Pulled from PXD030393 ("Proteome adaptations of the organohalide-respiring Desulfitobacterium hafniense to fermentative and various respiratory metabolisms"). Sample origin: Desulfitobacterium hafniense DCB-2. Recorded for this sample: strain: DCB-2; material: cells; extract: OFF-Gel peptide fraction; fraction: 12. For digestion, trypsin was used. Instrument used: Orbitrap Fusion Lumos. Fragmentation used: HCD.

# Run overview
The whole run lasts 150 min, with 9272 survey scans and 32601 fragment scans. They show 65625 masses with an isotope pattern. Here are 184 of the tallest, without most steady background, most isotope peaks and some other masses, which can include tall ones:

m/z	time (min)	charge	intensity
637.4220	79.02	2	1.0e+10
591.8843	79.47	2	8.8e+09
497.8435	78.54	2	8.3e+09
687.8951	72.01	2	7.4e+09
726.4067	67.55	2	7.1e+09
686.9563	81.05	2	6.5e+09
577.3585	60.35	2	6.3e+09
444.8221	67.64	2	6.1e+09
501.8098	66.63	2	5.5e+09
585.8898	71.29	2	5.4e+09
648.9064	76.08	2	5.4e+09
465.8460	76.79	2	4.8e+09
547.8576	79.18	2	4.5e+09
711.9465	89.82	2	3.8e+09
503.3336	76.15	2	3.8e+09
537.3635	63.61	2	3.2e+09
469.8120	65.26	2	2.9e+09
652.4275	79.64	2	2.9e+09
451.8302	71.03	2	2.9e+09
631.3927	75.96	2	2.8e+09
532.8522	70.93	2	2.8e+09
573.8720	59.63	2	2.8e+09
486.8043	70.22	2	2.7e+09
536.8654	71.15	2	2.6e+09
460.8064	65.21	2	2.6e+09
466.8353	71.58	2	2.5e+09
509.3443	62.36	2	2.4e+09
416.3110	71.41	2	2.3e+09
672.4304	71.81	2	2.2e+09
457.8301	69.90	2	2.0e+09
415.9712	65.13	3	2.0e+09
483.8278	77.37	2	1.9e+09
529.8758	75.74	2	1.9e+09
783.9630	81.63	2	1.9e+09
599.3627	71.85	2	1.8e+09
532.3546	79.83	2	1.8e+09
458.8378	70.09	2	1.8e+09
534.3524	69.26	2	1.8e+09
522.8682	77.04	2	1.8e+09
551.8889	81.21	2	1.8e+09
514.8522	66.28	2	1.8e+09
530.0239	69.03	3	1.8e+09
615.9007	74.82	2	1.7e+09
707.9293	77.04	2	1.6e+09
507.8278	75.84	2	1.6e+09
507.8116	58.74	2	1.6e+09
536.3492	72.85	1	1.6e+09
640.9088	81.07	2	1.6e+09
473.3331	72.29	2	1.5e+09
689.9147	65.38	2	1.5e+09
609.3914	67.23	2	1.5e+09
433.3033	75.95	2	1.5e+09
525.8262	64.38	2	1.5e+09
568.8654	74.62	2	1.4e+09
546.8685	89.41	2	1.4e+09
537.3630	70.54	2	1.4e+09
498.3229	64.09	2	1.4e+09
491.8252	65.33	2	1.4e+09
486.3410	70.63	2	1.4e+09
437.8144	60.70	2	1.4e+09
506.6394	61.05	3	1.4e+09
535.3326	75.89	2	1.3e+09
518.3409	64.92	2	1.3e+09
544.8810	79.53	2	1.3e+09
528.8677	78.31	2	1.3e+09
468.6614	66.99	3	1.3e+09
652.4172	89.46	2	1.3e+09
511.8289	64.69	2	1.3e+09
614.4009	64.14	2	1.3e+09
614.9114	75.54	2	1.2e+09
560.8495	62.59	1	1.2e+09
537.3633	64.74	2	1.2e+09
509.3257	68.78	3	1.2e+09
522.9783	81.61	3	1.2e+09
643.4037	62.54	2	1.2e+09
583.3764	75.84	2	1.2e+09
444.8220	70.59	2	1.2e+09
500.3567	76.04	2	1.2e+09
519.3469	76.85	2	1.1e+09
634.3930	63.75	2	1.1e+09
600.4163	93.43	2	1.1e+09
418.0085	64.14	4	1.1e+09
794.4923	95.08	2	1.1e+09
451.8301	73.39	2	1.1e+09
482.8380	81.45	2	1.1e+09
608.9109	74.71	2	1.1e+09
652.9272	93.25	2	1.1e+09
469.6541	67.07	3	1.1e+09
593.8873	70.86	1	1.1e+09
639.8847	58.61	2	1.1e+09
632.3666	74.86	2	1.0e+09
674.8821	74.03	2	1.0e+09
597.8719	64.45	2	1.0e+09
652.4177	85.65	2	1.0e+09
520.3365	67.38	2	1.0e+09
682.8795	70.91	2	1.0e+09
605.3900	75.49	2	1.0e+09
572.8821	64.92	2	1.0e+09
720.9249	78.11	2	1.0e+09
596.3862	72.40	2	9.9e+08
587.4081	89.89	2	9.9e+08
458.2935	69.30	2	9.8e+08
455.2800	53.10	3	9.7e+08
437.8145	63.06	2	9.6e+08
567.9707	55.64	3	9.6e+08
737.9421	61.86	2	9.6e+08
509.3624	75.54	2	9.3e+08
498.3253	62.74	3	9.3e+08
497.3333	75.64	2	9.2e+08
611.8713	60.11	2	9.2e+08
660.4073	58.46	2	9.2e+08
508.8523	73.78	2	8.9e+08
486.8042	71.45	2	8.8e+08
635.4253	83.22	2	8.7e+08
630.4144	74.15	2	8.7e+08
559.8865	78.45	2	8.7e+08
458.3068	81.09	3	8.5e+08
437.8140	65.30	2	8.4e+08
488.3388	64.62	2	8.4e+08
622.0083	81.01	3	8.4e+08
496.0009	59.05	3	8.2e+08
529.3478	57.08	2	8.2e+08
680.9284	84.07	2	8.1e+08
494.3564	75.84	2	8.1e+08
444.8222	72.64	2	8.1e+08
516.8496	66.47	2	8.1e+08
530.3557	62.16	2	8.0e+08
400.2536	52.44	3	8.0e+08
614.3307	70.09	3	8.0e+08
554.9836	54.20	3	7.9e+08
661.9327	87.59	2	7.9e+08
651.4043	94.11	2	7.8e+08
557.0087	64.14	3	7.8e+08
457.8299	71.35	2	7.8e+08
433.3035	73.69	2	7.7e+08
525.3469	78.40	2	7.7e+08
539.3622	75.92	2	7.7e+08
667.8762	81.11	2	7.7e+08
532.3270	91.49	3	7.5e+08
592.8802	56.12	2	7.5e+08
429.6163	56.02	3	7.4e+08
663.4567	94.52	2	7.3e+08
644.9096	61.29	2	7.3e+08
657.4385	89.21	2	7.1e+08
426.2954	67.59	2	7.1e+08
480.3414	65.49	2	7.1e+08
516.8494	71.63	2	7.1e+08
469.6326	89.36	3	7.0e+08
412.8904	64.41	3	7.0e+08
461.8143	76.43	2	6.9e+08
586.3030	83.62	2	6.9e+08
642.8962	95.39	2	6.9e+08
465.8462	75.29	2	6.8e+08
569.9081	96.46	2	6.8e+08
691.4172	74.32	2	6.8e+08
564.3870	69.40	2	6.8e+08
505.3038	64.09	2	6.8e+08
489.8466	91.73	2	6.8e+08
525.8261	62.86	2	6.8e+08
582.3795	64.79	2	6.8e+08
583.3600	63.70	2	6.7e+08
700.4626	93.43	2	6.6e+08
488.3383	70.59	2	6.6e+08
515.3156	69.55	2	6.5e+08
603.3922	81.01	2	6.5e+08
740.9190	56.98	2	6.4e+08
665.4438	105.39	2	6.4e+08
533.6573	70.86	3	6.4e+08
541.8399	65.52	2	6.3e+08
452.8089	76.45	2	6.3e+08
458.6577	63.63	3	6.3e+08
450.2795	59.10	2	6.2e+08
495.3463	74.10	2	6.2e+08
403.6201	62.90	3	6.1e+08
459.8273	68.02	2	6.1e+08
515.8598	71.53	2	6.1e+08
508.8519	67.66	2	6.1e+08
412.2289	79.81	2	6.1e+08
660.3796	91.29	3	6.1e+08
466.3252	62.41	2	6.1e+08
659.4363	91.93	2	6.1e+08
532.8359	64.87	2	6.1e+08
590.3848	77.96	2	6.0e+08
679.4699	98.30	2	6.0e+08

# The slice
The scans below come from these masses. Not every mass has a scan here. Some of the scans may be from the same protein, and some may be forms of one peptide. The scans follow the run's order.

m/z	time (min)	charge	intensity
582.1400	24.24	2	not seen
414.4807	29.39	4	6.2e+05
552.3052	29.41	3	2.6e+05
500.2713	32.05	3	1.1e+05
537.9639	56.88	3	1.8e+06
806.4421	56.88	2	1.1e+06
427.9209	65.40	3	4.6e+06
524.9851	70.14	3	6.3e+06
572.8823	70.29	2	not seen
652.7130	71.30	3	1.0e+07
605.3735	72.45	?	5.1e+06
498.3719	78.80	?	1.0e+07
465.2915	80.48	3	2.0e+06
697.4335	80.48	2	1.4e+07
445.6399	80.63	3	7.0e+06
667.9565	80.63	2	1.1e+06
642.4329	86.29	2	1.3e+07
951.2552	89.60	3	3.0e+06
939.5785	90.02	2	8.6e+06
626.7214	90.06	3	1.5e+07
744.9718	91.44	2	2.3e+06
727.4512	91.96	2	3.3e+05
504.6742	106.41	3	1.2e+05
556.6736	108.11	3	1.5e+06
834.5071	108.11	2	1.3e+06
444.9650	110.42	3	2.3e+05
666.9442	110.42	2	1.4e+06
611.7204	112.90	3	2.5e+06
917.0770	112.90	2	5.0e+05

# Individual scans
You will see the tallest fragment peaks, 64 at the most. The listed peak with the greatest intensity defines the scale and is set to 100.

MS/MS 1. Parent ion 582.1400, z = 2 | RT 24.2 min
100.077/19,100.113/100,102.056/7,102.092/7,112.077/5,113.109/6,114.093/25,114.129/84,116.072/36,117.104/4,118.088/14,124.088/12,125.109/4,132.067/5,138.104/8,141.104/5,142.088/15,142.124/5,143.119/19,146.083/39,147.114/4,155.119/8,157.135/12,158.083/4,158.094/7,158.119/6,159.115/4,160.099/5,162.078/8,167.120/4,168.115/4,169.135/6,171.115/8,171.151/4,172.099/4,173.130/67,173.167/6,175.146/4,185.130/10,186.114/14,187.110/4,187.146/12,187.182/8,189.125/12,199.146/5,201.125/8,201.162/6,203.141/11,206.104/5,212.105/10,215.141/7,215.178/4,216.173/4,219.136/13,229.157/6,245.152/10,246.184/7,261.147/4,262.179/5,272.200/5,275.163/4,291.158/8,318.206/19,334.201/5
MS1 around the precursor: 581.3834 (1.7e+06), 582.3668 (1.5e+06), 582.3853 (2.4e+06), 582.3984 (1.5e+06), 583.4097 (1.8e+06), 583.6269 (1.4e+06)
Peak annotations: nothing assigned
Peptide candidates: no reliable match

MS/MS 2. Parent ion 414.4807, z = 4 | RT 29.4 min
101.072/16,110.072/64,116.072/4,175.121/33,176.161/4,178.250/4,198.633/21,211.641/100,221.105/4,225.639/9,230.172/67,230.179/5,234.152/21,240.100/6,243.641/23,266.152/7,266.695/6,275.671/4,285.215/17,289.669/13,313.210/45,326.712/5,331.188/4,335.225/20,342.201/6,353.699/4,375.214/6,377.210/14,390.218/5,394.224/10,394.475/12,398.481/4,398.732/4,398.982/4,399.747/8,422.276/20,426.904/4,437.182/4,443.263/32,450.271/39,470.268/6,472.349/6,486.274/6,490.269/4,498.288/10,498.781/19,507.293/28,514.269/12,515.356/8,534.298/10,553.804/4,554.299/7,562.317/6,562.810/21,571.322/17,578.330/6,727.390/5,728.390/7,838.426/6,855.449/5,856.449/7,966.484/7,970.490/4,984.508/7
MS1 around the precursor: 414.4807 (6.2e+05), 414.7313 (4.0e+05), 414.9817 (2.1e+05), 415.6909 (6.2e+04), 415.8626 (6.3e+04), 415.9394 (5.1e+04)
Peak annotations:
y1+ +R: 175.121
y2++ +K(+229.16): 266.695
y3++ +H: 335.225
y4++ +E: 399.747
y5++ +S: 443.263
y6++ +Q: 507.293
y7++ +Q: 571.322
y8+++ +H: 426.904
b1+ +(+229.16)-M(+15.99): 377.210
b2+ +H: 514.269
y2-NH3+: 515.356
y3-NH3++: 326.712
y6-H2O++: 498.288
y6-NH3++: 498.781
y7-H2O++: 562.317
y7-NH3++: 562.810
b2-CH4SO+: 450.271
b3-CH4SO+: 578.330
a2+: 486.274
precursor-CH4SO++++: 398.481
immonium Q: 101.072
immonium H: 110.072
whole tag: 230.172
precursor-CH4SO++++ isotope: 398.732
precursor-CH4SO++++ 2nd isotope: 398.982
Peptide candidates:
1) (+229.16)-M(+15.99)HQQSEHK(+229.16)R [very strong, 99%]
Protein: NH(3)-dependent NAD(+) synthetase (nadE, B8FWX5)

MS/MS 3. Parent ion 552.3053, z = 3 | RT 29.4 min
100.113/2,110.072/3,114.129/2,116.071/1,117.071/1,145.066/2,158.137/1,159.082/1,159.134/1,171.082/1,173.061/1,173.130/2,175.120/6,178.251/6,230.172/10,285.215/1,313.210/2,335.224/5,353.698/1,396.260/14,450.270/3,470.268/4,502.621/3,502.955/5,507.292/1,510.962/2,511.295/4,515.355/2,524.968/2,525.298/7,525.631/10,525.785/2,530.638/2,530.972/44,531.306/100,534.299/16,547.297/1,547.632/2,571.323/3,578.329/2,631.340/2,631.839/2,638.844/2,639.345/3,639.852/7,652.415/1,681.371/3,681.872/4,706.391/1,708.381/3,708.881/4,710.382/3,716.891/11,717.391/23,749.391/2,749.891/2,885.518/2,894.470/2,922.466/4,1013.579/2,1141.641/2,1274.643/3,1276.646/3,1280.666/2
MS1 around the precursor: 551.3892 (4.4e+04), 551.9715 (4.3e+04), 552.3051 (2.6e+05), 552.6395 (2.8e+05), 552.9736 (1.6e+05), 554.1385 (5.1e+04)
The same neutral mass as scan 2, in a different charge state and at about the same time. The peaks in common include scan 2's y1+, y3++, y6++ and y7++.
Peak annotations:
y1+ +R: 175.120
y3++ +HK(+229.16): 335.224
y5+ +SE: 885.518
y6+ +Q: 1013.579
y6++: 507.292
y7+ +Q: 1141.641
y7++: 571.323
y8++ +H: 639.852
y2-NH3+: 515.355
y3-NH3+: 652.415
y8-NH3++: 631.340
b2-CH4SO+: 450.270
b3-CH4SO+: 578.329
b4-CH4SO+: 706.391
b6-CH4SO+: 922.466
precursor-CH4SO+++: 530.972
immonium H: 110.072
whole tag: 230.172
y8-NH3++ isotope: 631.839
Peptide candidates:
1) (+229.16)-M(+15.99)HQQSEHK(+229.16)R [strong, 90%]
Protein: NH(3)-dependent NAD(+) synthetase (nadE, B8FWX5)

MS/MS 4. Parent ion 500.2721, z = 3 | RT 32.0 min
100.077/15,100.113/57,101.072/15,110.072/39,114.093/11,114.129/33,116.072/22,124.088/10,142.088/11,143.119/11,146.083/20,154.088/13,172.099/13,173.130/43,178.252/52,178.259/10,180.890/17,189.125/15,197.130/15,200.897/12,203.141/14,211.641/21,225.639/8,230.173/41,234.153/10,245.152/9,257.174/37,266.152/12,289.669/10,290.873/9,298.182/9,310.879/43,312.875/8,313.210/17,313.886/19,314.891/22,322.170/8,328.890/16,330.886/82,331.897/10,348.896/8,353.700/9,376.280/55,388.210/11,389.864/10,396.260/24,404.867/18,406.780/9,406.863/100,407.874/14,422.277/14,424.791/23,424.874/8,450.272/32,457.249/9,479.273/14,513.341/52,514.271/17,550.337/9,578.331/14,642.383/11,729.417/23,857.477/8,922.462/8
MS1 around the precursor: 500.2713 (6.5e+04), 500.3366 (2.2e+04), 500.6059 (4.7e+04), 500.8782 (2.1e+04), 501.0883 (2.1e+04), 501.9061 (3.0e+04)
Against scan 3, the neutral mass is about 156.10 Da lighter. Moved by the same mass, divided by the ion's charge: that scan's y3++ to 257.174 (y2++ here), y5+ to 729.417 (y4+ here), y6+ to 857.477 (y5+ here).
Peak annotations:
y1+ +K(+229.16): 376.280
y2+ +H: 513.341
y2++: 257.174
y3+ +E: 642.383
y4+ +S: 729.417
y5+ +Q: 857.477
b2+ +(+229.16)-M(+15.99)H: 514.271
b2-CH4SO+: 450.272
b3-CH4SO+: 578.331
immonium Q: 101.072
immonium H: 110.072
whole tag: 230.173
Peptide candidates:
1) (+229.16)-M(+15.99)HQQSEHK(+229.16) [very strong, 99%]
Protein: NH(3)-dependent NAD(+) synthetase (nadE, B8FWX5)

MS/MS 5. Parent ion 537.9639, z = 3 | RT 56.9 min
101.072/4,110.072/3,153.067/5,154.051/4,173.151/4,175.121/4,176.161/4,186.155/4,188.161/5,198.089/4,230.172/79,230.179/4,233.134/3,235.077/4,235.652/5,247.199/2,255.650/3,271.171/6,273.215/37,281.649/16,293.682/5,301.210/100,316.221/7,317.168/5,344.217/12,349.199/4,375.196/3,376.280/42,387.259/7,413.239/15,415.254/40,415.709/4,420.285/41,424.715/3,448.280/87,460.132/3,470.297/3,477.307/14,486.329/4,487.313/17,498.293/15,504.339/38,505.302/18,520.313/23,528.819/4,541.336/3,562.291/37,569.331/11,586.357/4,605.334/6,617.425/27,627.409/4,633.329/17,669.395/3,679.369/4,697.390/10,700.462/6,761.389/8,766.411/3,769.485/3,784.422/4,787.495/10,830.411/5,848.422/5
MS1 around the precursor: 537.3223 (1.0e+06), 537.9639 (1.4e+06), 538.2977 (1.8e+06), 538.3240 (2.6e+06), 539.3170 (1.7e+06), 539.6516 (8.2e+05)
Peak annotations:
y1+ +K(+229.16): 376.280
y2+ +Q: 504.339
y3+ +L: 617.425
b1+ +(+229.16)-N: 344.217
b2+ +A: 415.254
b3+ +M(+15.99): 562.291
b4+ +A: 633.329
b5+ +Q: 761.389
b6+ +S: 848.422
y2-H2O+: 486.329
y2-NH3+: 487.313
y4-CH4SO+: 700.462
y5-CH4SO+: 787.495
b3-CH4SO+: 498.293
b4-CH4SO+: 569.331
b5-CH4SO+: 697.390
b6-CH4SO+: 784.422
b6-H2O+: 830.411
a1+: 316.221
a2+: 387.259
a4+: 605.334
immonium Q: 101.072
whole tag: 230.172
Peptide candidates:
1) (+229.16)-NAM(+15.99)AQSM(+15.99)LQK(+229.16) [very strong, 99%]
Protein: ABC transporter related (Dhaf_0492, B8FU10)

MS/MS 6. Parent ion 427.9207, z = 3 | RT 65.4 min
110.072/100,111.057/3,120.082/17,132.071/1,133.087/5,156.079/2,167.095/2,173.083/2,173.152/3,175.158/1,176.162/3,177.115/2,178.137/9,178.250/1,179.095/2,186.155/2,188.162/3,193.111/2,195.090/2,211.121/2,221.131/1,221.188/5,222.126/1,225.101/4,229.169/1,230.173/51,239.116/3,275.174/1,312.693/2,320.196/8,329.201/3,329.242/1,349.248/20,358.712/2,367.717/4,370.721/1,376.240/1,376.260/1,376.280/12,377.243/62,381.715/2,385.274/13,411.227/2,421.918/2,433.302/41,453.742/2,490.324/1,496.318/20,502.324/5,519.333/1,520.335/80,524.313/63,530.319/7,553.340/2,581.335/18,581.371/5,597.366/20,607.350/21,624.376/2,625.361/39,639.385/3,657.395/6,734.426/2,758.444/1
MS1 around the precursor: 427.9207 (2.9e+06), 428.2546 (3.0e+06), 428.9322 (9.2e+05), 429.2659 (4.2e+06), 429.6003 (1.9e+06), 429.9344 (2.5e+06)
Peak annotations:
y1+ +K(+229.16): 376.280
y2+ +G: 433.302
y3+ +S: 520.335
y4+ +H: 657.395
y4++: 329.201
y5+ +T: 758.444
b1+ +(+229.16)-F: 377.243
b2+ +F: 524.313
b3+ +T: 625.361
b4++ +H: 381.715
b6++ +SG: 453.742
y3-H2O+: 502.324
y4-H2O+: 639.385
y4-H2O++: 320.196
y5-H2O++: 370.721
b3-H2O+: 607.350
a1+: 349.248
a2+: 496.318
a3+: 597.366
precursor-H2O+++: 421.918
internal-TH-CO: 211.121
internal-HS: 225.101
internal-TH: 239.116
immonium H: 110.072
immonium F: 120.082
whole tag: 230.173
Peptide candidates:
1) (+229.16)-FFTHSGK(+229.16) [very strong, 99%]
Protein: DNA topoisomerase (ATP-hydrolyzing) (Dhaf_2677, B8FW91)

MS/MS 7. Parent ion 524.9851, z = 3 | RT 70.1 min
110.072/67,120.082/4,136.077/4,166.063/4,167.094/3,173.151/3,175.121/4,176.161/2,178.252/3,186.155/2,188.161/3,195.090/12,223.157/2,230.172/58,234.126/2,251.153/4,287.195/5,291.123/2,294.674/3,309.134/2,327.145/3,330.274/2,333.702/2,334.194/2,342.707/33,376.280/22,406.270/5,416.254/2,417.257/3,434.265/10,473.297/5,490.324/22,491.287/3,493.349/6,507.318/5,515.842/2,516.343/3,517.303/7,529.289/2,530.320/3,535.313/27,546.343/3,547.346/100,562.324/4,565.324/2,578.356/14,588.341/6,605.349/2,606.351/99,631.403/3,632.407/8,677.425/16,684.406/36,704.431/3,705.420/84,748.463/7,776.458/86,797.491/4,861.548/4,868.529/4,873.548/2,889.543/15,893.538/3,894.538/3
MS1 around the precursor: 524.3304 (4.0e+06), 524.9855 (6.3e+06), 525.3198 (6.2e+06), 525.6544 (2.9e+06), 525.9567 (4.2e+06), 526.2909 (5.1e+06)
Peak annotations:
y1+ +K(+229.16): 376.280
y2+ +N: 490.324
y3+ +G: 547.346
y4+ +H: 684.406
y4++: 342.707
y5+ +I: 797.491
y6+ +A: 868.529
b1+ +(+229.16)-G: 287.195
b2+ +F: 434.265
b3+ +T: 535.313
b4+ +A: 606.351
b5+ +V: 705.420
b6+ +A: 776.458
b7+ +I: 889.543
y2-NH3+: 473.297
y3-NH3+: 530.320
y4-NH3++: 334.194
b2-H2O+: 416.254
b3-H2O+: 517.303
b4-H2O+: 588.341
a2+: 406.270
a3+: 507.318
a4+: 578.356
a5+: 677.425
a6+: 748.463
a7+: 861.548
internal-HG-CO: 167.094
internal-HG: 195.090
internal-IH-CO: 223.157
internal-IH: 251.153
internal-HGN: 309.134
immonium H: 110.072
immonium F: 120.082
whole tag: 230.172
Peptide candidates:
1) (+229.16)-GFTAVAIHGNK(+229.16) [very strong, 99%]
Protein: DEAD/DEAH box helicase domain protein (Dhaf_1595, B8FPB9)

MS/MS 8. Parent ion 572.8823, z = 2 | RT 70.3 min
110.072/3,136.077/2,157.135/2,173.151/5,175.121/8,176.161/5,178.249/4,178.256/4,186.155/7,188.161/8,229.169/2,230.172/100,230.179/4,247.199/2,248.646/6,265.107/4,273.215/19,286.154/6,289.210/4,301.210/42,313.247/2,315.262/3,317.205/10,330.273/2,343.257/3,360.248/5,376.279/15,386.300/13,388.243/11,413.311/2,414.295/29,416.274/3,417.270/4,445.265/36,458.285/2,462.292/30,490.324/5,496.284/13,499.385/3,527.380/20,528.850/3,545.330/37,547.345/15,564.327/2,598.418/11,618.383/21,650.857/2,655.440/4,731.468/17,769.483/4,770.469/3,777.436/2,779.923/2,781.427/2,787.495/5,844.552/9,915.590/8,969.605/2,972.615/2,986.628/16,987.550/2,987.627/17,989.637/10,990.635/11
Peak annotations:
y1+ +K(+229.16): 376.279
y2+ +N: 490.324
y3+ +G: 547.345
y4+ +A: 618.383
y5+ +L: 731.468
y6+ +I: 844.552
b1+ +(+229.16)-A: 301.210
b2+ +I: 414.295
b3+ +L: 527.380
b4+ +A: 598.418
b5+ +G: 655.440
b6+ +N: 769.483
a1+: 273.215
a2+: 386.300
a3+: 499.385
whole tag: 230.172
Peptide candidates:
1) (+229.16)-AILAGNK(+229.16) [very strong, 99%]
Protein: Beta-lactamase domain protein (Dhaf_3308, B8G2H6)

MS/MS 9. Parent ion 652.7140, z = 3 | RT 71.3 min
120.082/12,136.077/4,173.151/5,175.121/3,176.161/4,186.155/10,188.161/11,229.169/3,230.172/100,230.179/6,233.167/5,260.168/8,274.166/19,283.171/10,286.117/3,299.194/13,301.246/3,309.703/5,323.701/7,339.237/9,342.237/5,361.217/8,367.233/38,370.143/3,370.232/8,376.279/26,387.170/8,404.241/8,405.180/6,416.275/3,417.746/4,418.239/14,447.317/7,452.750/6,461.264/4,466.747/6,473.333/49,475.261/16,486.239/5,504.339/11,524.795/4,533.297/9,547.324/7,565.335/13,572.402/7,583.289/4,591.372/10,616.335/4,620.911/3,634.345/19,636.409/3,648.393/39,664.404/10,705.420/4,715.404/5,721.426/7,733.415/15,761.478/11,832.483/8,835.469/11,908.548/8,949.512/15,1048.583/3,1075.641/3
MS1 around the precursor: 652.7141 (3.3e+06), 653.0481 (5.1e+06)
Peak annotations:
y1+ +K(+229.16): 376.279
y2+ +A: 447.317
y3+ +G: 504.339
y4+ +S: 591.372
y5+ +G: 648.393
y6+ +I: 761.478
y7+ +F: 908.548
b1+ +(+229.16)-H: 367.233
b3+ +PT: 565.335
b3++: 283.171
b4+ +V: 664.404
b5+ +G: 721.426
b5++: 361.217
b6+ +N: 835.469
b6++: 418.239
b7+ +N: 949.512
b7++: 475.261
b8+ +V: 1048.583
b8++: 524.795
b3-H2O+: 547.324
b3-H2O++: 274.166
b4-H2O++: 323.701
b7-NH3++: 466.747
a1+: 339.237
a4+: 636.409
internal-GNN: 286.117
internal-PTVGNN: 583.289
immonium F: 120.082
whole tag: 230.172
Peptide candidates:
1) (+229.16)-HPTVGNNVFIGSGAK(+229.16) [very strong, 99%]
Protein: Serine acetyltransferase (Dhaf_0397, B8G1U1)

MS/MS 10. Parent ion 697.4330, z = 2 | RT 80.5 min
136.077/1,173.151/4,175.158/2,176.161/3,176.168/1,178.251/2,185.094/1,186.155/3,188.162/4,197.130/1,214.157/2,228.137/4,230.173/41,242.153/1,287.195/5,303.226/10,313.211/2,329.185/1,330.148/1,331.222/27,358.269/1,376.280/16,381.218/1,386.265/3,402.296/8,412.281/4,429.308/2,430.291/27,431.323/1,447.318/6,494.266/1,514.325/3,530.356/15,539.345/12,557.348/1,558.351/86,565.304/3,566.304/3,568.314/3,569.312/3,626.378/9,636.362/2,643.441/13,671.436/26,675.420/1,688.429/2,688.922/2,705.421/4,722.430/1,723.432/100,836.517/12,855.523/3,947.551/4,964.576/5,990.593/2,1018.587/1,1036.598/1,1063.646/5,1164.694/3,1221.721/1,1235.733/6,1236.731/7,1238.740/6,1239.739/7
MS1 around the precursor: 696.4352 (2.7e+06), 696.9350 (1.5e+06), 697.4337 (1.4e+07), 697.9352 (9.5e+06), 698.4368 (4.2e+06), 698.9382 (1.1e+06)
Peak annotations:
y1+ +K(+229.16): 376.280
y2+ +Y: 539.345
y3+ +S: 626.378
y4+ +P: 723.432
y5+ +I: 836.517
y6+ +Q: 964.576
y7+ +V: 1063.646
b1+ +(+229.16)-T: 331.222
b2+ +V: 430.291
b3+ +Q: 558.351
b4+ +I: 671.436
b6+ +PS: 855.523
b7+ +Y: 1018.587
y1-H2O+: 358.269
y4-H2O+: 705.421
y6-NH3+: 947.551
b2-H2O+: 412.281
a1+: 303.226
a2+: 402.296
a3+: 530.356
a4+: 643.441
a7+: 990.593
precursor-H2O++: 688.429
precursor-NH3++: 688.922
internal-PS: 185.094
internal-QI-CO: 214.157
internal-VQ: 228.137
internal-QI: 242.153
immonium Y: 136.077
whole tag: 230.173
Peptide candidates:
1) (+229.16)-TVQIPSYK(+229.16) [very strong, 99%]
Protein: DUF881 domain-containing protein (Dhaf_0148, B8FZD3)

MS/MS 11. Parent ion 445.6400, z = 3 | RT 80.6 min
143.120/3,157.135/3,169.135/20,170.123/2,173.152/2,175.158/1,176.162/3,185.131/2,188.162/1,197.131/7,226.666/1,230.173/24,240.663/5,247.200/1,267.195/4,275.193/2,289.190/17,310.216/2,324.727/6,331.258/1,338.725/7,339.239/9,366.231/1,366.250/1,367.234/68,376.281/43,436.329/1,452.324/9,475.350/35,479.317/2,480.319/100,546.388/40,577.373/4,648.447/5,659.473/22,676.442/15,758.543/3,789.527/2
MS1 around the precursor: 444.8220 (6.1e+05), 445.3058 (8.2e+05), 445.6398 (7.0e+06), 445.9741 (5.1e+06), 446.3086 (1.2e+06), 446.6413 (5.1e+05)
Peak annotations:
y1+ +K(+229.16): 376.281
y2+ +V: 475.350
y3+ +A: 546.388
y4+ +L: 659.473
y5+ +V: 758.543
b1+ +(+229.16)-H: 367.234
b2+ +I: 480.319
b2++: 240.663
b3+ +P: 577.373
b3++: 289.190
b4+ +V: 676.442
b4++: 338.725
b5+ +L: 789.527
a1+: 339.239
a2+: 452.324
a4+: 648.447
internal-LA-CO: 157.135
internal-PV-CO: 169.135
internal-LA: 185.131
internal-PV: 197.131
internal-IPV: 310.216
whole tag: 230.173
Peptide candidates:
1) (+229.16)-HIPVLAVK(+229.16) [very strong, 99%]
Protein: Molybdenum ABC transporter, periplasmic molybdate-binding protein (Dhaf_2226, B8FSP8)

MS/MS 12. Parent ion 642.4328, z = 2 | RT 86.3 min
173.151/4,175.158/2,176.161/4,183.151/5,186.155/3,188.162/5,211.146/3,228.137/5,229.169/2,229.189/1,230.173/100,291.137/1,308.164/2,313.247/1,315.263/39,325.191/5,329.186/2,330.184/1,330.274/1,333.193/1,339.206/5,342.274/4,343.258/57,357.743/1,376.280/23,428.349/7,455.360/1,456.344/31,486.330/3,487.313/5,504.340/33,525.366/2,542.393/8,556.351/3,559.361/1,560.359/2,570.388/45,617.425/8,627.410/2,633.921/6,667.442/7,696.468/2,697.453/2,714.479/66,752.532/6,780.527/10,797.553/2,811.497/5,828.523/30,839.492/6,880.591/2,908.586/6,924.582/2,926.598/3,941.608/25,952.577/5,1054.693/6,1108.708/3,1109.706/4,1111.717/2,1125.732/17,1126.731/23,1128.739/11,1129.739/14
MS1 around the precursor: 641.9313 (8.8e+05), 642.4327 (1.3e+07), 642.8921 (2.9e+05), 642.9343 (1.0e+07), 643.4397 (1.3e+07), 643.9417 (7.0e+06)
Peak annotations:
y1+ +K(+229.16): 376.280
y2+ +Q: 504.340
y3+ +I: 617.425
y4+ +P: 714.479
y4++: 357.743
y5+ +N: 828.523
y6+ +I: 941.608
b1+ +(+229.16)-I: 343.258
b2+ +I: 456.344
b3+ +N: 570.388
b4+ +P: 667.442
b5+ +I: 780.527
b6+ +Q: 908.586
y2-H2O+: 486.330
y2-NH3+: 487.313
y4-H2O+: 696.468
y4-NH3+: 697.453
y5-NH3+: 811.497
y6-NH3+: 924.582
a1+: 315.263
a2+: 428.349
a3+: 542.393
a5+: 752.532
a6+: 880.591
precursor-NH3++: 633.921
internal-PI-CO: 183.151
internal-PI: 211.146
internal-IN: 228.137
internal-INP: 325.191
internal-PIQ: 339.206
whole tag: 230.173
Peptide candidates:
1) (+229.16)-IINPIQK(+229.16) [very strong, 99%]
Protein: DEAD/DEAH box helicase domain protein (Dhaf_1595, B8FPB9)

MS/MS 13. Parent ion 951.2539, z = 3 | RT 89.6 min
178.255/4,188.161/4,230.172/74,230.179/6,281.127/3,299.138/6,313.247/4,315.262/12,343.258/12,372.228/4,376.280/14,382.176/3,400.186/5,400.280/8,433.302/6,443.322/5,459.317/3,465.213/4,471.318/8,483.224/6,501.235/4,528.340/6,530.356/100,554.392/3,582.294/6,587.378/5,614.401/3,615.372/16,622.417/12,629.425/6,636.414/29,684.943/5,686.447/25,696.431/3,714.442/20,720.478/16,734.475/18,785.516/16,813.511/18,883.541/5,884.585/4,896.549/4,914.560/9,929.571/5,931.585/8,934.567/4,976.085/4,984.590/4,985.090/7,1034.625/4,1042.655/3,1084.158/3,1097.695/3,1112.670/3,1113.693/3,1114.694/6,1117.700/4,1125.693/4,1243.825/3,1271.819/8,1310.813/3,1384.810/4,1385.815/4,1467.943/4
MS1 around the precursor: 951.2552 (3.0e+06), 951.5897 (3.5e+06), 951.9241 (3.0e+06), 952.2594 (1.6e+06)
Peak annotations:
y1+ +K(+229.16): 376.280
y2+ +G: 433.302
y3+ +P: 530.356
y4+ +V: 629.425
y5+ +G: 686.447
y6+ +V: 785.516
y7+ +V: 884.585
y12+: 1384.810
b1+ +(+229.16)-I: 343.258
b2+ +G: 400.280
b3+ +A: 471.318
b4+ +G: 528.340
b5+ +S: 615.372
b6+ +V: 714.442
b7+ +V: 813.511
b8+ +T: 914.560
b9+ +K(+229.16): 1271.819
b9++: 636.414
b10++ +P: 684.943
b11+ +V: 1467.943
b11++: 734.475
b14++ +PSN: 883.541
b16++ +TT: 984.590
b6-H2O+: 696.431
b8-H2O+: 896.549
b16-NH3++: 976.085
a1+: 315.262
a3+: 443.322
a5+: 587.378
a9+: 1243.825
internal-PSN-H2O: 281.127
internal-PSN: 299.138
internal-PSNT: 400.186
internal-TK(+229.16): 459.317
internal-PSNTT: 501.235
internal-K(+229.16)PV: 554.392
whole tag: 230.172
b16++ isotope: 985.090
y12+ isotope: 1385.815
Peptide candidates:
1) (+229.16)-IGAGSVVTK(+229.16)PVPSNTTVVGVPGK(+229.16) [very strong, 99%]
Protein: Serine acetyltransferase (Dhaf_0397, B8G1U1)

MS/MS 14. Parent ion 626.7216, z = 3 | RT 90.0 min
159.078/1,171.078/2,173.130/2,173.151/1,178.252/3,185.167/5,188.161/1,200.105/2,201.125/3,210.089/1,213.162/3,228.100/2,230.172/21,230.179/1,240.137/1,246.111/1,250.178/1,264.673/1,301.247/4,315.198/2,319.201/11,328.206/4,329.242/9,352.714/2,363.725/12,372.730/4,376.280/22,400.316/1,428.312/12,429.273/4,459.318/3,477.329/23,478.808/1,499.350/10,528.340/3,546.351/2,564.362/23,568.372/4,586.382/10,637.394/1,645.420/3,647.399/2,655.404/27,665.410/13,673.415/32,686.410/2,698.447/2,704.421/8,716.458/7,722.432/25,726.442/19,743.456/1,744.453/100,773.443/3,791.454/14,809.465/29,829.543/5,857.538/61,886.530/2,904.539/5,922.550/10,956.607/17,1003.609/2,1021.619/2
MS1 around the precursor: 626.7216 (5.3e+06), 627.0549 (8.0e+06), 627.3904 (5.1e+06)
Peak annotations:
y1+ +K(+229.16): 376.280
y2+ +T: 477.329
y3+ +S: 564.362
y4+ +T: 665.410
y5+ +G: 722.432
y6+ +S: 809.465
y7+ +L: 922.550
y8+ +V: 1021.619
b1+ +(+229.16)-V: 329.242
b2+ +V: 428.312
b3+ +A: 499.350
b4+ +S: 586.382
b5+ +S: 673.415
b6+ +A: 744.453
b7+ +I: 857.538
b8+ +V: 956.607
y2-H2O+: 459.318
y3-H2O+: 546.351
y4-H2O+: 647.399
y5-H2O+: 704.421
y5-H2O++: 352.714
y6-H2O+: 791.454
y7-H2O+: 904.539
y8-H2O+: 1003.609
b4-H2O+: 568.372
b5-H2O+: 655.404
b6-H2O+: 726.442
a1+: 301.247
a2+: 400.316
a5+: 645.420
a6+: 716.458
a7+: 829.543
internal-AS: 159.078
internal-LS-CO: 173.130
internal-IV-CO: 185.167
internal-LS: 201.125
internal-IV: 213.162
internal-ASS-H2O: 228.100
internal-ASS: 246.111
whole tag: 230.172
Peptide candidates:
1) (+229.16)-VVASSAIVLSGTSTK(+229.16) [very strong, 99%]
Protein: DUF881 domain-containing protein (Dhaf_0148, B8FZD3)

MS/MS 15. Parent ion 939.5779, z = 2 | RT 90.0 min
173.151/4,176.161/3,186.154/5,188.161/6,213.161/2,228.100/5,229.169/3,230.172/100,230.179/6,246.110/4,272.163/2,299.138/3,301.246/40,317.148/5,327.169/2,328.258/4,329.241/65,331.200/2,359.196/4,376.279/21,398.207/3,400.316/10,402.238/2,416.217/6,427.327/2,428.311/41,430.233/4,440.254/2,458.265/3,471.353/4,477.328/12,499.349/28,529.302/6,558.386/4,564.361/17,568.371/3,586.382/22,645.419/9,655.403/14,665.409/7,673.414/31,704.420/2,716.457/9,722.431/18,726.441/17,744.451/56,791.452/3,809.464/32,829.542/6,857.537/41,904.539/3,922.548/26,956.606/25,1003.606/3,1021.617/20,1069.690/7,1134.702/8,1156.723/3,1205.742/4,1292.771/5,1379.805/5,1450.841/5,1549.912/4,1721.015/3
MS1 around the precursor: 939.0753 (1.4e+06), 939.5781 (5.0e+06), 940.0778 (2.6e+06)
The same neutral mass as scan 14, in a different charge state and at about the same time. Shared peaks include scan 14's y1+, y2+, y3+, y4+, y5+, y6+, y7+ and y8+.
Peak annotations:
y1+ +K(+229.16): 376.279
y2+ +T: 477.328
y3+ +S: 564.361
y4+ +T: 665.409
y5+ +G: 722.431
y6+ +S: 809.464
y7+ +L: 922.548
y8+ +V: 1021.617
y9+ +I: 1134.702
y10+ +A: 1205.742
y11+ +S: 1292.771
y12+ +S: 1379.805
y13+ +A: 1450.841
y14+ +V: 1549.912
b1+ +(+229.16)-V: 329.241
b2+ +V: 428.311
b3+ +A: 499.349
b4+ +S: 586.382
b5+ +S: 673.414
b6+ +A: 744.451
b7+ +I: 857.537
b8+ +V: 956.606
b9+ +L: 1069.690
b10+ +S: 1156.723
y5-H2O+: 704.420
y6-H2O+: 791.452
y7-H2O+: 904.539
y8-H2O+: 1003.606
b4-H2O+: 568.371
b5-H2O+: 655.403
b6-H2O+: 726.441
a1+: 301.246
a2+: 400.316
a3+: 471.353
a4+: 558.386
a5+: 645.419
a6+: 716.457
a7+: 829.542
internal-IV: 213.161
internal-ASS-H2O: 228.100
internal-ASS: 246.110
internal-SAI: 272.163
internal-ASSA: 317.148
internal-SSAI: 359.196
whole tag: 230.172
Peptide candidates:
1) (+229.16)-VVASSAIVLSGTSTK(+229.16) [very strong, 99%]
Protein: DUF881 domain-containing protein (Dhaf_0148, B8FZD3)

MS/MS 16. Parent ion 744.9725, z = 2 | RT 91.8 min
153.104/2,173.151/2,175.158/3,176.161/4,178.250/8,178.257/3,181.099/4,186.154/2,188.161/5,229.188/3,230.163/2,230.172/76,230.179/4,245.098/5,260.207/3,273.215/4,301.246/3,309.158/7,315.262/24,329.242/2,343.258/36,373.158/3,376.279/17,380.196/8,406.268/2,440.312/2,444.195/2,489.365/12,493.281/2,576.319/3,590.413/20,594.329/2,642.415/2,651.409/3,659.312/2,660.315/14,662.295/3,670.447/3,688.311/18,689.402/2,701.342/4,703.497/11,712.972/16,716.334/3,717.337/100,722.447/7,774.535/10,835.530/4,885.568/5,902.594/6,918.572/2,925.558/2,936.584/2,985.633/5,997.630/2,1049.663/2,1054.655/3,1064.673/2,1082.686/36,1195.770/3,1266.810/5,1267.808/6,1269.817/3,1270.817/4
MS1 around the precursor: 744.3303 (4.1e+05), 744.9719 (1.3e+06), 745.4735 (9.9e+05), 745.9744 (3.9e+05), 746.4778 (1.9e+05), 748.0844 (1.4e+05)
Peak annotations:
y1+ +K(+229.16): 376.279
y2+ +L: 489.365
y3+ +T: 590.413
y4+ +L: 703.497
y5+ +A: 774.535
y6+ +Q: 902.594
b1+ +(+229.16)-L: 343.258
b2+ +P: 440.312
y6-NH3+: 885.568
y7-CH4SO+: 985.633
y8-CH4SO+: 1082.686
b4-CH4SO+: 651.409
b5-CH4SO+: 722.447
b6-CH4SO+: 835.530
b7-CH4SO+: 936.584
b8-CH4SO+: 1049.663
a1+: 315.262
precursor-CH4SO++: 712.972
internal-PM(+15.99)Q: 373.158
internal-PM(+15.99)QA: 444.195
whole tag: 230.172
Peptide candidates:
1) (+229.16)-LPM(+15.99)QALTLK(+229.16) [very strong, 99%]
Protein: RNA polymerase sigma factor SigI (sigI, B8FZ04)

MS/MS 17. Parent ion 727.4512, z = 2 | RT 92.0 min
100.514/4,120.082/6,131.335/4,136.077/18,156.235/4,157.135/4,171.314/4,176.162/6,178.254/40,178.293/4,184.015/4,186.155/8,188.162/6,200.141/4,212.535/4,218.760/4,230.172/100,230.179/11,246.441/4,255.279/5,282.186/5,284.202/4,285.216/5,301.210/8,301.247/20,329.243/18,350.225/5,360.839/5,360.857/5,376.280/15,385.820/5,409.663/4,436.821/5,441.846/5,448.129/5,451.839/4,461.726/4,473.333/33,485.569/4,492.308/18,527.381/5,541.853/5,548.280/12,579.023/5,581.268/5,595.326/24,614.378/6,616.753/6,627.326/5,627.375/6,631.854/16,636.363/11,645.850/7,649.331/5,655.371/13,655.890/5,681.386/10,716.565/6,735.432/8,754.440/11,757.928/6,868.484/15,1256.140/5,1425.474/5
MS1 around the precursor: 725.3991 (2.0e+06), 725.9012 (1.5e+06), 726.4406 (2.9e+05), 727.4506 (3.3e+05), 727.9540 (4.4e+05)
Peak annotations:
y1+ +K(+229.16): 376.280
y2+ +P: 473.333
b1+ +(+229.16)-V: 329.243
b2+ +Y: 492.308
b3+ +Y: 655.371
b4+ +V: 754.440
b5+ +N: 868.484
a1+: 301.247
a3+: 627.375
immonium Y: 136.077
whole tag: 230.172
Peptide candidates:
1) (+229.16)-VYYVNLPK(+229.16) [strong, 90%]
Protein: Pyrogallol hydroxytransferase (Dhaf_1870, B8FQM1)

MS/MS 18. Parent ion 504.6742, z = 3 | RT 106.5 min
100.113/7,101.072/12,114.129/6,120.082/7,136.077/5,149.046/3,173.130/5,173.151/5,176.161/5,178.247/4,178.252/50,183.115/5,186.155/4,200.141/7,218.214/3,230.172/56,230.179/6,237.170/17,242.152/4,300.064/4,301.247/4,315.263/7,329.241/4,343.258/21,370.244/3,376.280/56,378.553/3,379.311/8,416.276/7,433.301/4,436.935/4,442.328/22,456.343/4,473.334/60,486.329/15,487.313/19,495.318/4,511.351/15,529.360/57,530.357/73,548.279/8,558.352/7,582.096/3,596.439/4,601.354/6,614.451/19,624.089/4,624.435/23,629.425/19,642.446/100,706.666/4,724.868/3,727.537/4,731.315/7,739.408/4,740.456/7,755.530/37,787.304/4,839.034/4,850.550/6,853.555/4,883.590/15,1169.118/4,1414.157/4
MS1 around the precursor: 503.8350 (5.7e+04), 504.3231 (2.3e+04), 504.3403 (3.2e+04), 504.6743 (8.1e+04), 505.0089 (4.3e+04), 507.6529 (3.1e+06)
Peak annotations:
y1+ +K(+229.16): 376.280
y2+ +P: 473.334
y2++: 237.170
y3+ +G: 530.357
y4+ +V: 629.425
b1+ +(+229.16)-L: 343.258
b2+ +V: 442.328
b3+ +S: 529.360
b4+ +L: 642.446
b5+ +I: 755.530
b6+ +Q: 883.590
y5-NH3+: 740.456
b3-H2O+: 511.351
b4-H2O+: 624.435
a1+: 315.263
a4+: 614.451
a5+: 727.537
internal-IQ: 242.152
immonium Q: 101.072
whole tag: 230.172
Peptide candidates:
1) (+229.16)-LVSLIQVGPK(+229.16) [very strong, 99%]
Protein: DNA topoisomerase (ATP-hydrolyzing) (Dhaf_2677, B8FW91)

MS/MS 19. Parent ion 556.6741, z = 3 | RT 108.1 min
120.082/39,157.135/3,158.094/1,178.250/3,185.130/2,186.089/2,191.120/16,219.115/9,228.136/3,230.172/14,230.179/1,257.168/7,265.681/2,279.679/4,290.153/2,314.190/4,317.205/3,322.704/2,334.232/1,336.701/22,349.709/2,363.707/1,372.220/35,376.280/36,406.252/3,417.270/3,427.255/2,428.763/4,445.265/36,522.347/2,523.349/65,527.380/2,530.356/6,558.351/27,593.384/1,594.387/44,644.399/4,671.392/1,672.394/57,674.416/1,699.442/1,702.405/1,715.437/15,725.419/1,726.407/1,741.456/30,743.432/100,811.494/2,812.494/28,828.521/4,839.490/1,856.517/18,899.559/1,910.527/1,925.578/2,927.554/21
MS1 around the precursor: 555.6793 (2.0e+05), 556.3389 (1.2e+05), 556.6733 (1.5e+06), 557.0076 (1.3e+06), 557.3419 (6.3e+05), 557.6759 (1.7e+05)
Peak annotations:
y1+ +K(+229.16): 376.280
y2+ +F: 523.349
y3+ +A: 594.387
y4+ +F: 741.456
y5+ +A: 812.494
y6+ +I: 925.578
b1+ +(+229.16)-S: 317.205
b2+ +Q: 445.265
b3+ +I: 558.351
b4+ +N: 672.394
b5+ +A: 743.432
b6+ +I: 856.517
b7+ +A: 927.554
b2-H2O+: 427.255
b5-H2O+: 725.419
b5-NH3+: 726.407
b6-NH3+: 839.490
b7-NH3+: 910.527
a2+: 417.270
a3+: 530.356
a4+: 644.399
a5+: 715.437
a6+: 828.521
a7+: 899.559
internal-AI-CO: 157.135
internal-NA-CO: 158.094
internal-AI: 185.130
internal-NA: 186.089
internal-AF-CO: 191.120
internal-AF: 219.115
internal-IN: 228.136
internal-AFA: 290.153
immonium F: 120.082
whole tag: 230.172
Peptide candidates:
1) (+229.16)-SQINAIAFAFK(+229.16) [very strong, 99%]
Protein: DNA topoisomerase (ATP-hydrolyzing) (Dhaf_2677, B8FW91)

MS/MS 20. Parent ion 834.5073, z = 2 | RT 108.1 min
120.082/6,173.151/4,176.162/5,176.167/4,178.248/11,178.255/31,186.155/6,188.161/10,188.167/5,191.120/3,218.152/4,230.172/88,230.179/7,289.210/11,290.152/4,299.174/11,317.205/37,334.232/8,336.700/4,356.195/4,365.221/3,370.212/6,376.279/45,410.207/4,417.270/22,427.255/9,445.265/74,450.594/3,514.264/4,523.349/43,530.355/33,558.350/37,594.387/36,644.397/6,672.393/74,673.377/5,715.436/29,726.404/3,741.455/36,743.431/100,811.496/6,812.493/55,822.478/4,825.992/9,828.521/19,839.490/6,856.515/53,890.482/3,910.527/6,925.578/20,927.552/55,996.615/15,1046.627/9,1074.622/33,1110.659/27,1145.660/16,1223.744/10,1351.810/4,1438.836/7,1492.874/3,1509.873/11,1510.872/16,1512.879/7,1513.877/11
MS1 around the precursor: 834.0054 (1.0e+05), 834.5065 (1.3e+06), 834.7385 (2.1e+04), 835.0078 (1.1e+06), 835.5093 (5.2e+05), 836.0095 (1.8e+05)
Same neutral mass as scan 19, in a different charge state and at about the same time. Shared peaks include that scan's b6+, b7+, y1+, y2+, y3+, y4+, y5+ and y6+.
Peak annotations:
y1+ +K(+229.16): 376.279
y2+ +F: 523.349
y3+ +A: 594.387
y4+ +F: 741.455
y5+ +A: 812.493
y6+ +I: 925.578
y7+ +A: 996.615
y8+ +N: 1110.659
y9+ +I: 1223.744
y10+ +Q: 1351.810
b1+ +(+229.16)-S: 317.205
b2+ +Q: 445.265
b3+ +I: 558.350
b4+ +N: 672.393
b5+ +A: 743.431
b6+ +I: 856.515
b7+ +A: 927.552
b8+ +F: 1074.622
b9+ +A: 1145.660
b2-H2O+: 427.255
b5-NH3+: 726.404
b6-NH3+: 839.490
b7-NH3+: 910.527
a1+: 289.210
a2+: 417.270
a3+: 530.355
a4+: 644.397
a5+: 715.436
a6+: 828.521
a8+: 1046.627
precursor-NH3++: 825.992
internal-AFA: 290.152
internal-INA: 299.174
internal-QIN: 356.195
internal-NAIA: 370.212
immonium F: 120.082
whole tag: 230.172
Peptide candidates:
1) (+229.16)-SQINAIAFAFK(+229.16) [very strong, 99%]
Protein: DNA topoisomerase (ATP-hydrolyzing) (Dhaf_2677, B8FW91)

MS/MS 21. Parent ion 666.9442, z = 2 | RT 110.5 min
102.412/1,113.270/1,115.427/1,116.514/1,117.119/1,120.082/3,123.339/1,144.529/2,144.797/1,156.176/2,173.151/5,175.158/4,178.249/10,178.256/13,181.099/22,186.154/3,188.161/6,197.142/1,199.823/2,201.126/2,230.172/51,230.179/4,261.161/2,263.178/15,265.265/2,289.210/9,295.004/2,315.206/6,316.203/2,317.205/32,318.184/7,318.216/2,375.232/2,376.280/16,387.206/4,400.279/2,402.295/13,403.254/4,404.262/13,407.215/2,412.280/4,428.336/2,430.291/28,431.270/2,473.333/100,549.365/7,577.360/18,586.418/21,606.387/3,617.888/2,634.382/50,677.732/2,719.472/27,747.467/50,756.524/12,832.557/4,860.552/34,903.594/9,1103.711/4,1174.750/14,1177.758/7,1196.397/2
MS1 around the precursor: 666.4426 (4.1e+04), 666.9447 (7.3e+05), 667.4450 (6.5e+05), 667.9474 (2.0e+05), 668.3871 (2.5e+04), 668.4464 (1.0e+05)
Peak annotations:
y1+ +K(+229.16): 376.280
y2+ +P: 473.333
y3+ +L: 586.418
y5+ +GI: 756.524
y6+ +F: 903.594
b1+ +(+229.16)-S: 317.205
b2+ +L: 430.291
b3+ +F: 577.360
b4+ +G: 634.382
b5+ +I: 747.467
b6+ +L: 860.552
b2-H2O+: 412.280
a1+: 289.210
a2+: 402.295
a3+: 549.365
a4+: 606.387
a5+: 719.472
a6+: 832.557
internal-LF: 261.161
internal-LFG: 318.184
internal-LFGI: 431.270
immonium F: 120.082
whole tag: 230.172
Peptide candidates:
1) (+229.16)-SLFGILPK(+229.16) [very strong, 99%]
Protein: Antitoxin (Dhaf_0122, B8FZA8)

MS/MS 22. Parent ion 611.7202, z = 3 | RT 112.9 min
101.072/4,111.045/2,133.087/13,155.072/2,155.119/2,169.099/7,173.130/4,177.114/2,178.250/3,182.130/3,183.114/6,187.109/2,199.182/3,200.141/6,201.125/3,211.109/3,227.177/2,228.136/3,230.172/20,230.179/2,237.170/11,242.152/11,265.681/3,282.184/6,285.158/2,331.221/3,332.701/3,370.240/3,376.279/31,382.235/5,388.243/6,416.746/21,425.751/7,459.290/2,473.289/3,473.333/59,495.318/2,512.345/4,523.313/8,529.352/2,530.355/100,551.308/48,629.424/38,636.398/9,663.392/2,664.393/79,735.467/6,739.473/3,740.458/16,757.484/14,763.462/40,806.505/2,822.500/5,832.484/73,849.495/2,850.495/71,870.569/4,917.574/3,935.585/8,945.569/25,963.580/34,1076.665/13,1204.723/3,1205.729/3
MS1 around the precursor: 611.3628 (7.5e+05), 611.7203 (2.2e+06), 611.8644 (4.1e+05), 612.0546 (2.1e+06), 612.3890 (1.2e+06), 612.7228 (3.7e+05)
Relative to scan 18, the neutral mass is about 321.14 Da heavier. Shared peaks include that scan's y1+, y2+, y2++, y3+ and y4+. Shifted by that mass: scan 18's b1+ to 664.393 (b4+ here), b2+ to 763.462 (b5+ here), b3+ to 850.495 (b6+ here), b4+ to 963.580 (b7+ here), b5+ to 1076.665 (b8+ here).
Peak annotations:
y1+ +K(+229.16): 376.279
y2+ +P: 473.333
y2++: 237.170
y3+ +G: 530.355
y3++: 265.681
y4+ +V: 629.424
y5+ +Q: 757.484
y6+ +I: 870.569
b1+ +(+229.16)-T: 331.221
b2+ +G: 388.243
b3+ +Y: 551.308
b4+ +L: 664.393
b5+ +V: 763.462
b6+ +S: 850.495
b7+ +L: 963.580
b8+ +I: 1076.665
b9+ +Q: 1204.723
y3-H2O+: 512.345
y5-NH3+: 740.458
b6-H2O+: 832.484
b7-H2O+: 945.569
a3+: 523.313
a4+: 636.398
a5+: 735.467
a6+: 822.500
a7+: 935.585
internal-VS-H2O: 169.099
internal-SL-CO: 173.130
internal-SL-H2O: 183.114
internal-VS: 187.109
internal-LI-CO: 199.182
internal-QV-CO: 200.141
internal-SL: 201.125
internal-LI: 227.177
internal-QV: 228.136
internal-IQ: 242.152
internal-QVG: 285.158
immonium Q: 101.072
whole tag: 230.172
b9+ isotope: 1205.729
Peptide candidates:
1) (+229.16)-TGYLVSLIQVGPK(+229.16) [very strong, 99%]
Protein: DNA topoisomerase (ATP-hydrolyzing) (Dhaf_2677, B8FW91)

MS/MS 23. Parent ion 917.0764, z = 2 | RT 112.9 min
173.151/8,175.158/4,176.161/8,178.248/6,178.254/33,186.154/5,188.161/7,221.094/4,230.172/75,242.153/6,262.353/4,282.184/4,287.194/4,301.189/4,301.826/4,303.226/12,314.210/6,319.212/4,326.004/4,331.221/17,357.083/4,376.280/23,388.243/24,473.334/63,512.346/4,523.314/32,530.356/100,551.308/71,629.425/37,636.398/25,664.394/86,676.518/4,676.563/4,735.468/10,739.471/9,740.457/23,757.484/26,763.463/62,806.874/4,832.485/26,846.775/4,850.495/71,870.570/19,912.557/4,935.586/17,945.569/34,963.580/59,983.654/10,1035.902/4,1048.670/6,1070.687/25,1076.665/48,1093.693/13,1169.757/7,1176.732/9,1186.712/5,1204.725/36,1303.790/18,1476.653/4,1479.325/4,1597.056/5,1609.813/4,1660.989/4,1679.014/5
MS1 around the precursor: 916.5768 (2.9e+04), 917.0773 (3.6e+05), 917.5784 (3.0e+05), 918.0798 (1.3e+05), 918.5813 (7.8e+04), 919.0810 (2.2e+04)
The same neutral mass as scan 22, at another charge and at about the same time. The peaks in common include scan 22's b8+, b9+, y1+, y2+, y3+, y4+, y5+ and y6+.
Peak annotations:
y1+ +K(+229.16): 376.280
y2+ +P: 473.334
y3+ +G: 530.356
y4+ +V: 629.425
y5+ +Q: 757.484
y6+ +I: 870.570
y7+ +L: 983.654
y8+ +S: 1070.687
y9+ +V: 1169.757
b1+ +(+229.16)-T: 331.221
b2+ +G: 388.243
b3+ +Y: 551.308
b4+ +L: 664.394
b5+ +V: 763.463
b6+ +S: 850.495
b7+ +L: 963.580
b8+ +I: 1076.665
b9+ +Q: 1204.725
b10+ +V: 1303.790
y3-H2O+: 512.346
y5-NH3+: 740.457
b6-H2O+: 832.485
b7-H2O+: 945.569
b9-H2O+: 1186.712
a1+: 303.226
a3+: 523.314
a4+: 636.398
a5+: 735.468
a7+: 935.586
a8+: 1048.670
a9+: 1176.732
internal-GY: 221.094
internal-IQ: 242.153
internal-SLI: 314.210
whole tag: 230.172
Peptide candidates:
1) (+229.16)-TGYLVSLIQVGPK(+229.16) [very strong, 99%]
Protein: DNA topoisomerase (ATP-hydrolyzing) (Dhaf_2677, B8FW91)

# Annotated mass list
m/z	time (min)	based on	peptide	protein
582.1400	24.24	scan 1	unlabelled	-
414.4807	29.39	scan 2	(+229.16)-M(+15.99)HQQSEHK(+229.16)R	nadE
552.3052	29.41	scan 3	(+229.16)-M(+15.99)HQQSEHK(+229.16)R	nadE
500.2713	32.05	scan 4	(+229.16)-M(+15.99)HQQSEHK(+229.16)	nadE
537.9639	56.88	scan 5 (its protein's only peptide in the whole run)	(+229.16)-NAM(+15.99)AQSM(+15.99)LQK(+229.16)	ABC transporter related (B8FU10) (rests on one peptide)
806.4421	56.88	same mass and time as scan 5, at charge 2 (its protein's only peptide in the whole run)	(+229.16)-NAM(+15.99)AQSM(+15.99)LQK(+229.16)	ABC transporter related (B8FU10) (rests on one peptide)
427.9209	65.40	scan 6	(+229.16)-FFTHSGK(+229.16)	DNA topoisomerase (ATP-hydrolyzing) (B8FW91)
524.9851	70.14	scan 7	(+229.16)-GFTAVAIHGNK(+229.16)	DEAD/DEAH box helicase domain protein (B8FPB9)
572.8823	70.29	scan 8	(+229.16)-AILAGNK(+229.16)	Beta-lactamase domain protein (B8G2H6)
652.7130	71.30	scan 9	(+229.16)-HPTVGNNVFIGSGAK(+229.16)	Serine acetyltransferase (B8G1U1)
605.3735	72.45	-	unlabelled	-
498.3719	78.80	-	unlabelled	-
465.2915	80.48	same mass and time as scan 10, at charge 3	(+229.16)-TVQIPSYK(+229.16)	DUF881 domain-containing protein (B8FZD3)
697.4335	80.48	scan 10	(+229.16)-TVQIPSYK(+229.16)	DUF881 domain-containing protein (B8FZD3)
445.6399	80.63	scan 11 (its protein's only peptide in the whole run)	(+229.16)-HIPVLAVK(+229.16)	Molybdenum ABC transporter, periplasmic molybdate-binding protein (B8FSP8) (rests on one peptide)
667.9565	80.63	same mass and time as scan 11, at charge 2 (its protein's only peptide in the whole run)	(+229.16)-HIPVLAVK(+229.16)	Molybdenum ABC transporter, periplasmic molybdate-binding protein (B8FSP8) (rests on one peptide)
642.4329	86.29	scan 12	(+229.16)-IINPIQK(+229.16)	DEAD/DEAH box helicase domain protein (B8FPB9)
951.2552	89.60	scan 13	(+229.16)-IGAGSVVTK(+229.16)PVPSNTTVVGVPGK(+229.16)	Serine acetyltransferase (B8G1U1)
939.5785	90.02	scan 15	(+229.16)-VVASSAIVLSGTSTK(+229.16)	DUF881 domain-containing protein (B8FZD3)
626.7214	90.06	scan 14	(+229.16)-VVASSAIVLSGTSTK(+229.16)	DUF881 domain-containing protein (B8FZD3)
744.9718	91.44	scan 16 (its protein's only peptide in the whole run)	(+229.16)-LPM(+15.99)QALTLK(+229.16)	sigI (rests on one peptide)
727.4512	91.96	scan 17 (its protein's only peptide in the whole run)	(+229.16)-VYYVNLPK(+229.16)	Pyrogallol hydroxytransferase (B8FQM1) (rests on one peptide)
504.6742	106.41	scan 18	(+229.16)-LVSLIQVGPK(+229.16)	DNA topoisomerase (ATP-hydrolyzing) (B8FW91)
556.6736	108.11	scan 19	(+229.16)-SQINAIAFAFK(+229.16)	DNA topoisomerase (ATP-hydrolyzing) (B8FW91)
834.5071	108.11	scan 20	(+229.16)-SQINAIAFAFK(+229.16)	DNA topoisomerase (ATP-hydrolyzing) (B8FW91)
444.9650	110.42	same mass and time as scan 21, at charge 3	(+229.16)-SLFGILPK(+229.16)	Antitoxin (B8FZA8)
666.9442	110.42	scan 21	(+229.16)-SLFGILPK(+229.16)	Antitoxin (B8FZA8)
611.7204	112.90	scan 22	(+229.16)-TGYLVSLIQVGPK(+229.16)	DNA topoisomerase (ATP-hydrolyzing) (B8FW91)
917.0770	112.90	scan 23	(+229.16)-TGYLVSLIQVGPK(+229.16)	DNA topoisomerase (ATP-hydrolyzing) (B8FW91)

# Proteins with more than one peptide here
- Scans 2, 3 and 4: 2 peptides of NH(3)-dependent NAD(+) synthetase (nadE, B8FWX5). These scans cover residues 233-241 of its 255 residues.
- Scans 6, 18, 19, 20, 22 and 23: 4 peptides of DNA topoisomerase (ATP-hydrolyzing) (Dhaf_2677, B8FW91). These scans cover residues 528-538, 557-563 and 749-761 of its 808 residues.
- Scans 7 and 12: 2 peptides of DEAD/DEAH box helicase domain protein (Dhaf_1595, B8FPB9). These scans cover residues 11-17 and 272-282 of its 428 residues.
- Scans 9 and 13: 2 peptides of Serine acetyltransferase (Dhaf_0397, B8G1U1). These scans cover residues 118-132 and 145-167 of its 223 residues.
- Scans 10, 14 and 15: 2 peptides of DUF881 domain-containing protein (Dhaf_0148, B8FZD3). These scans cover residues 148-162 and 213-220 of its 230 residues.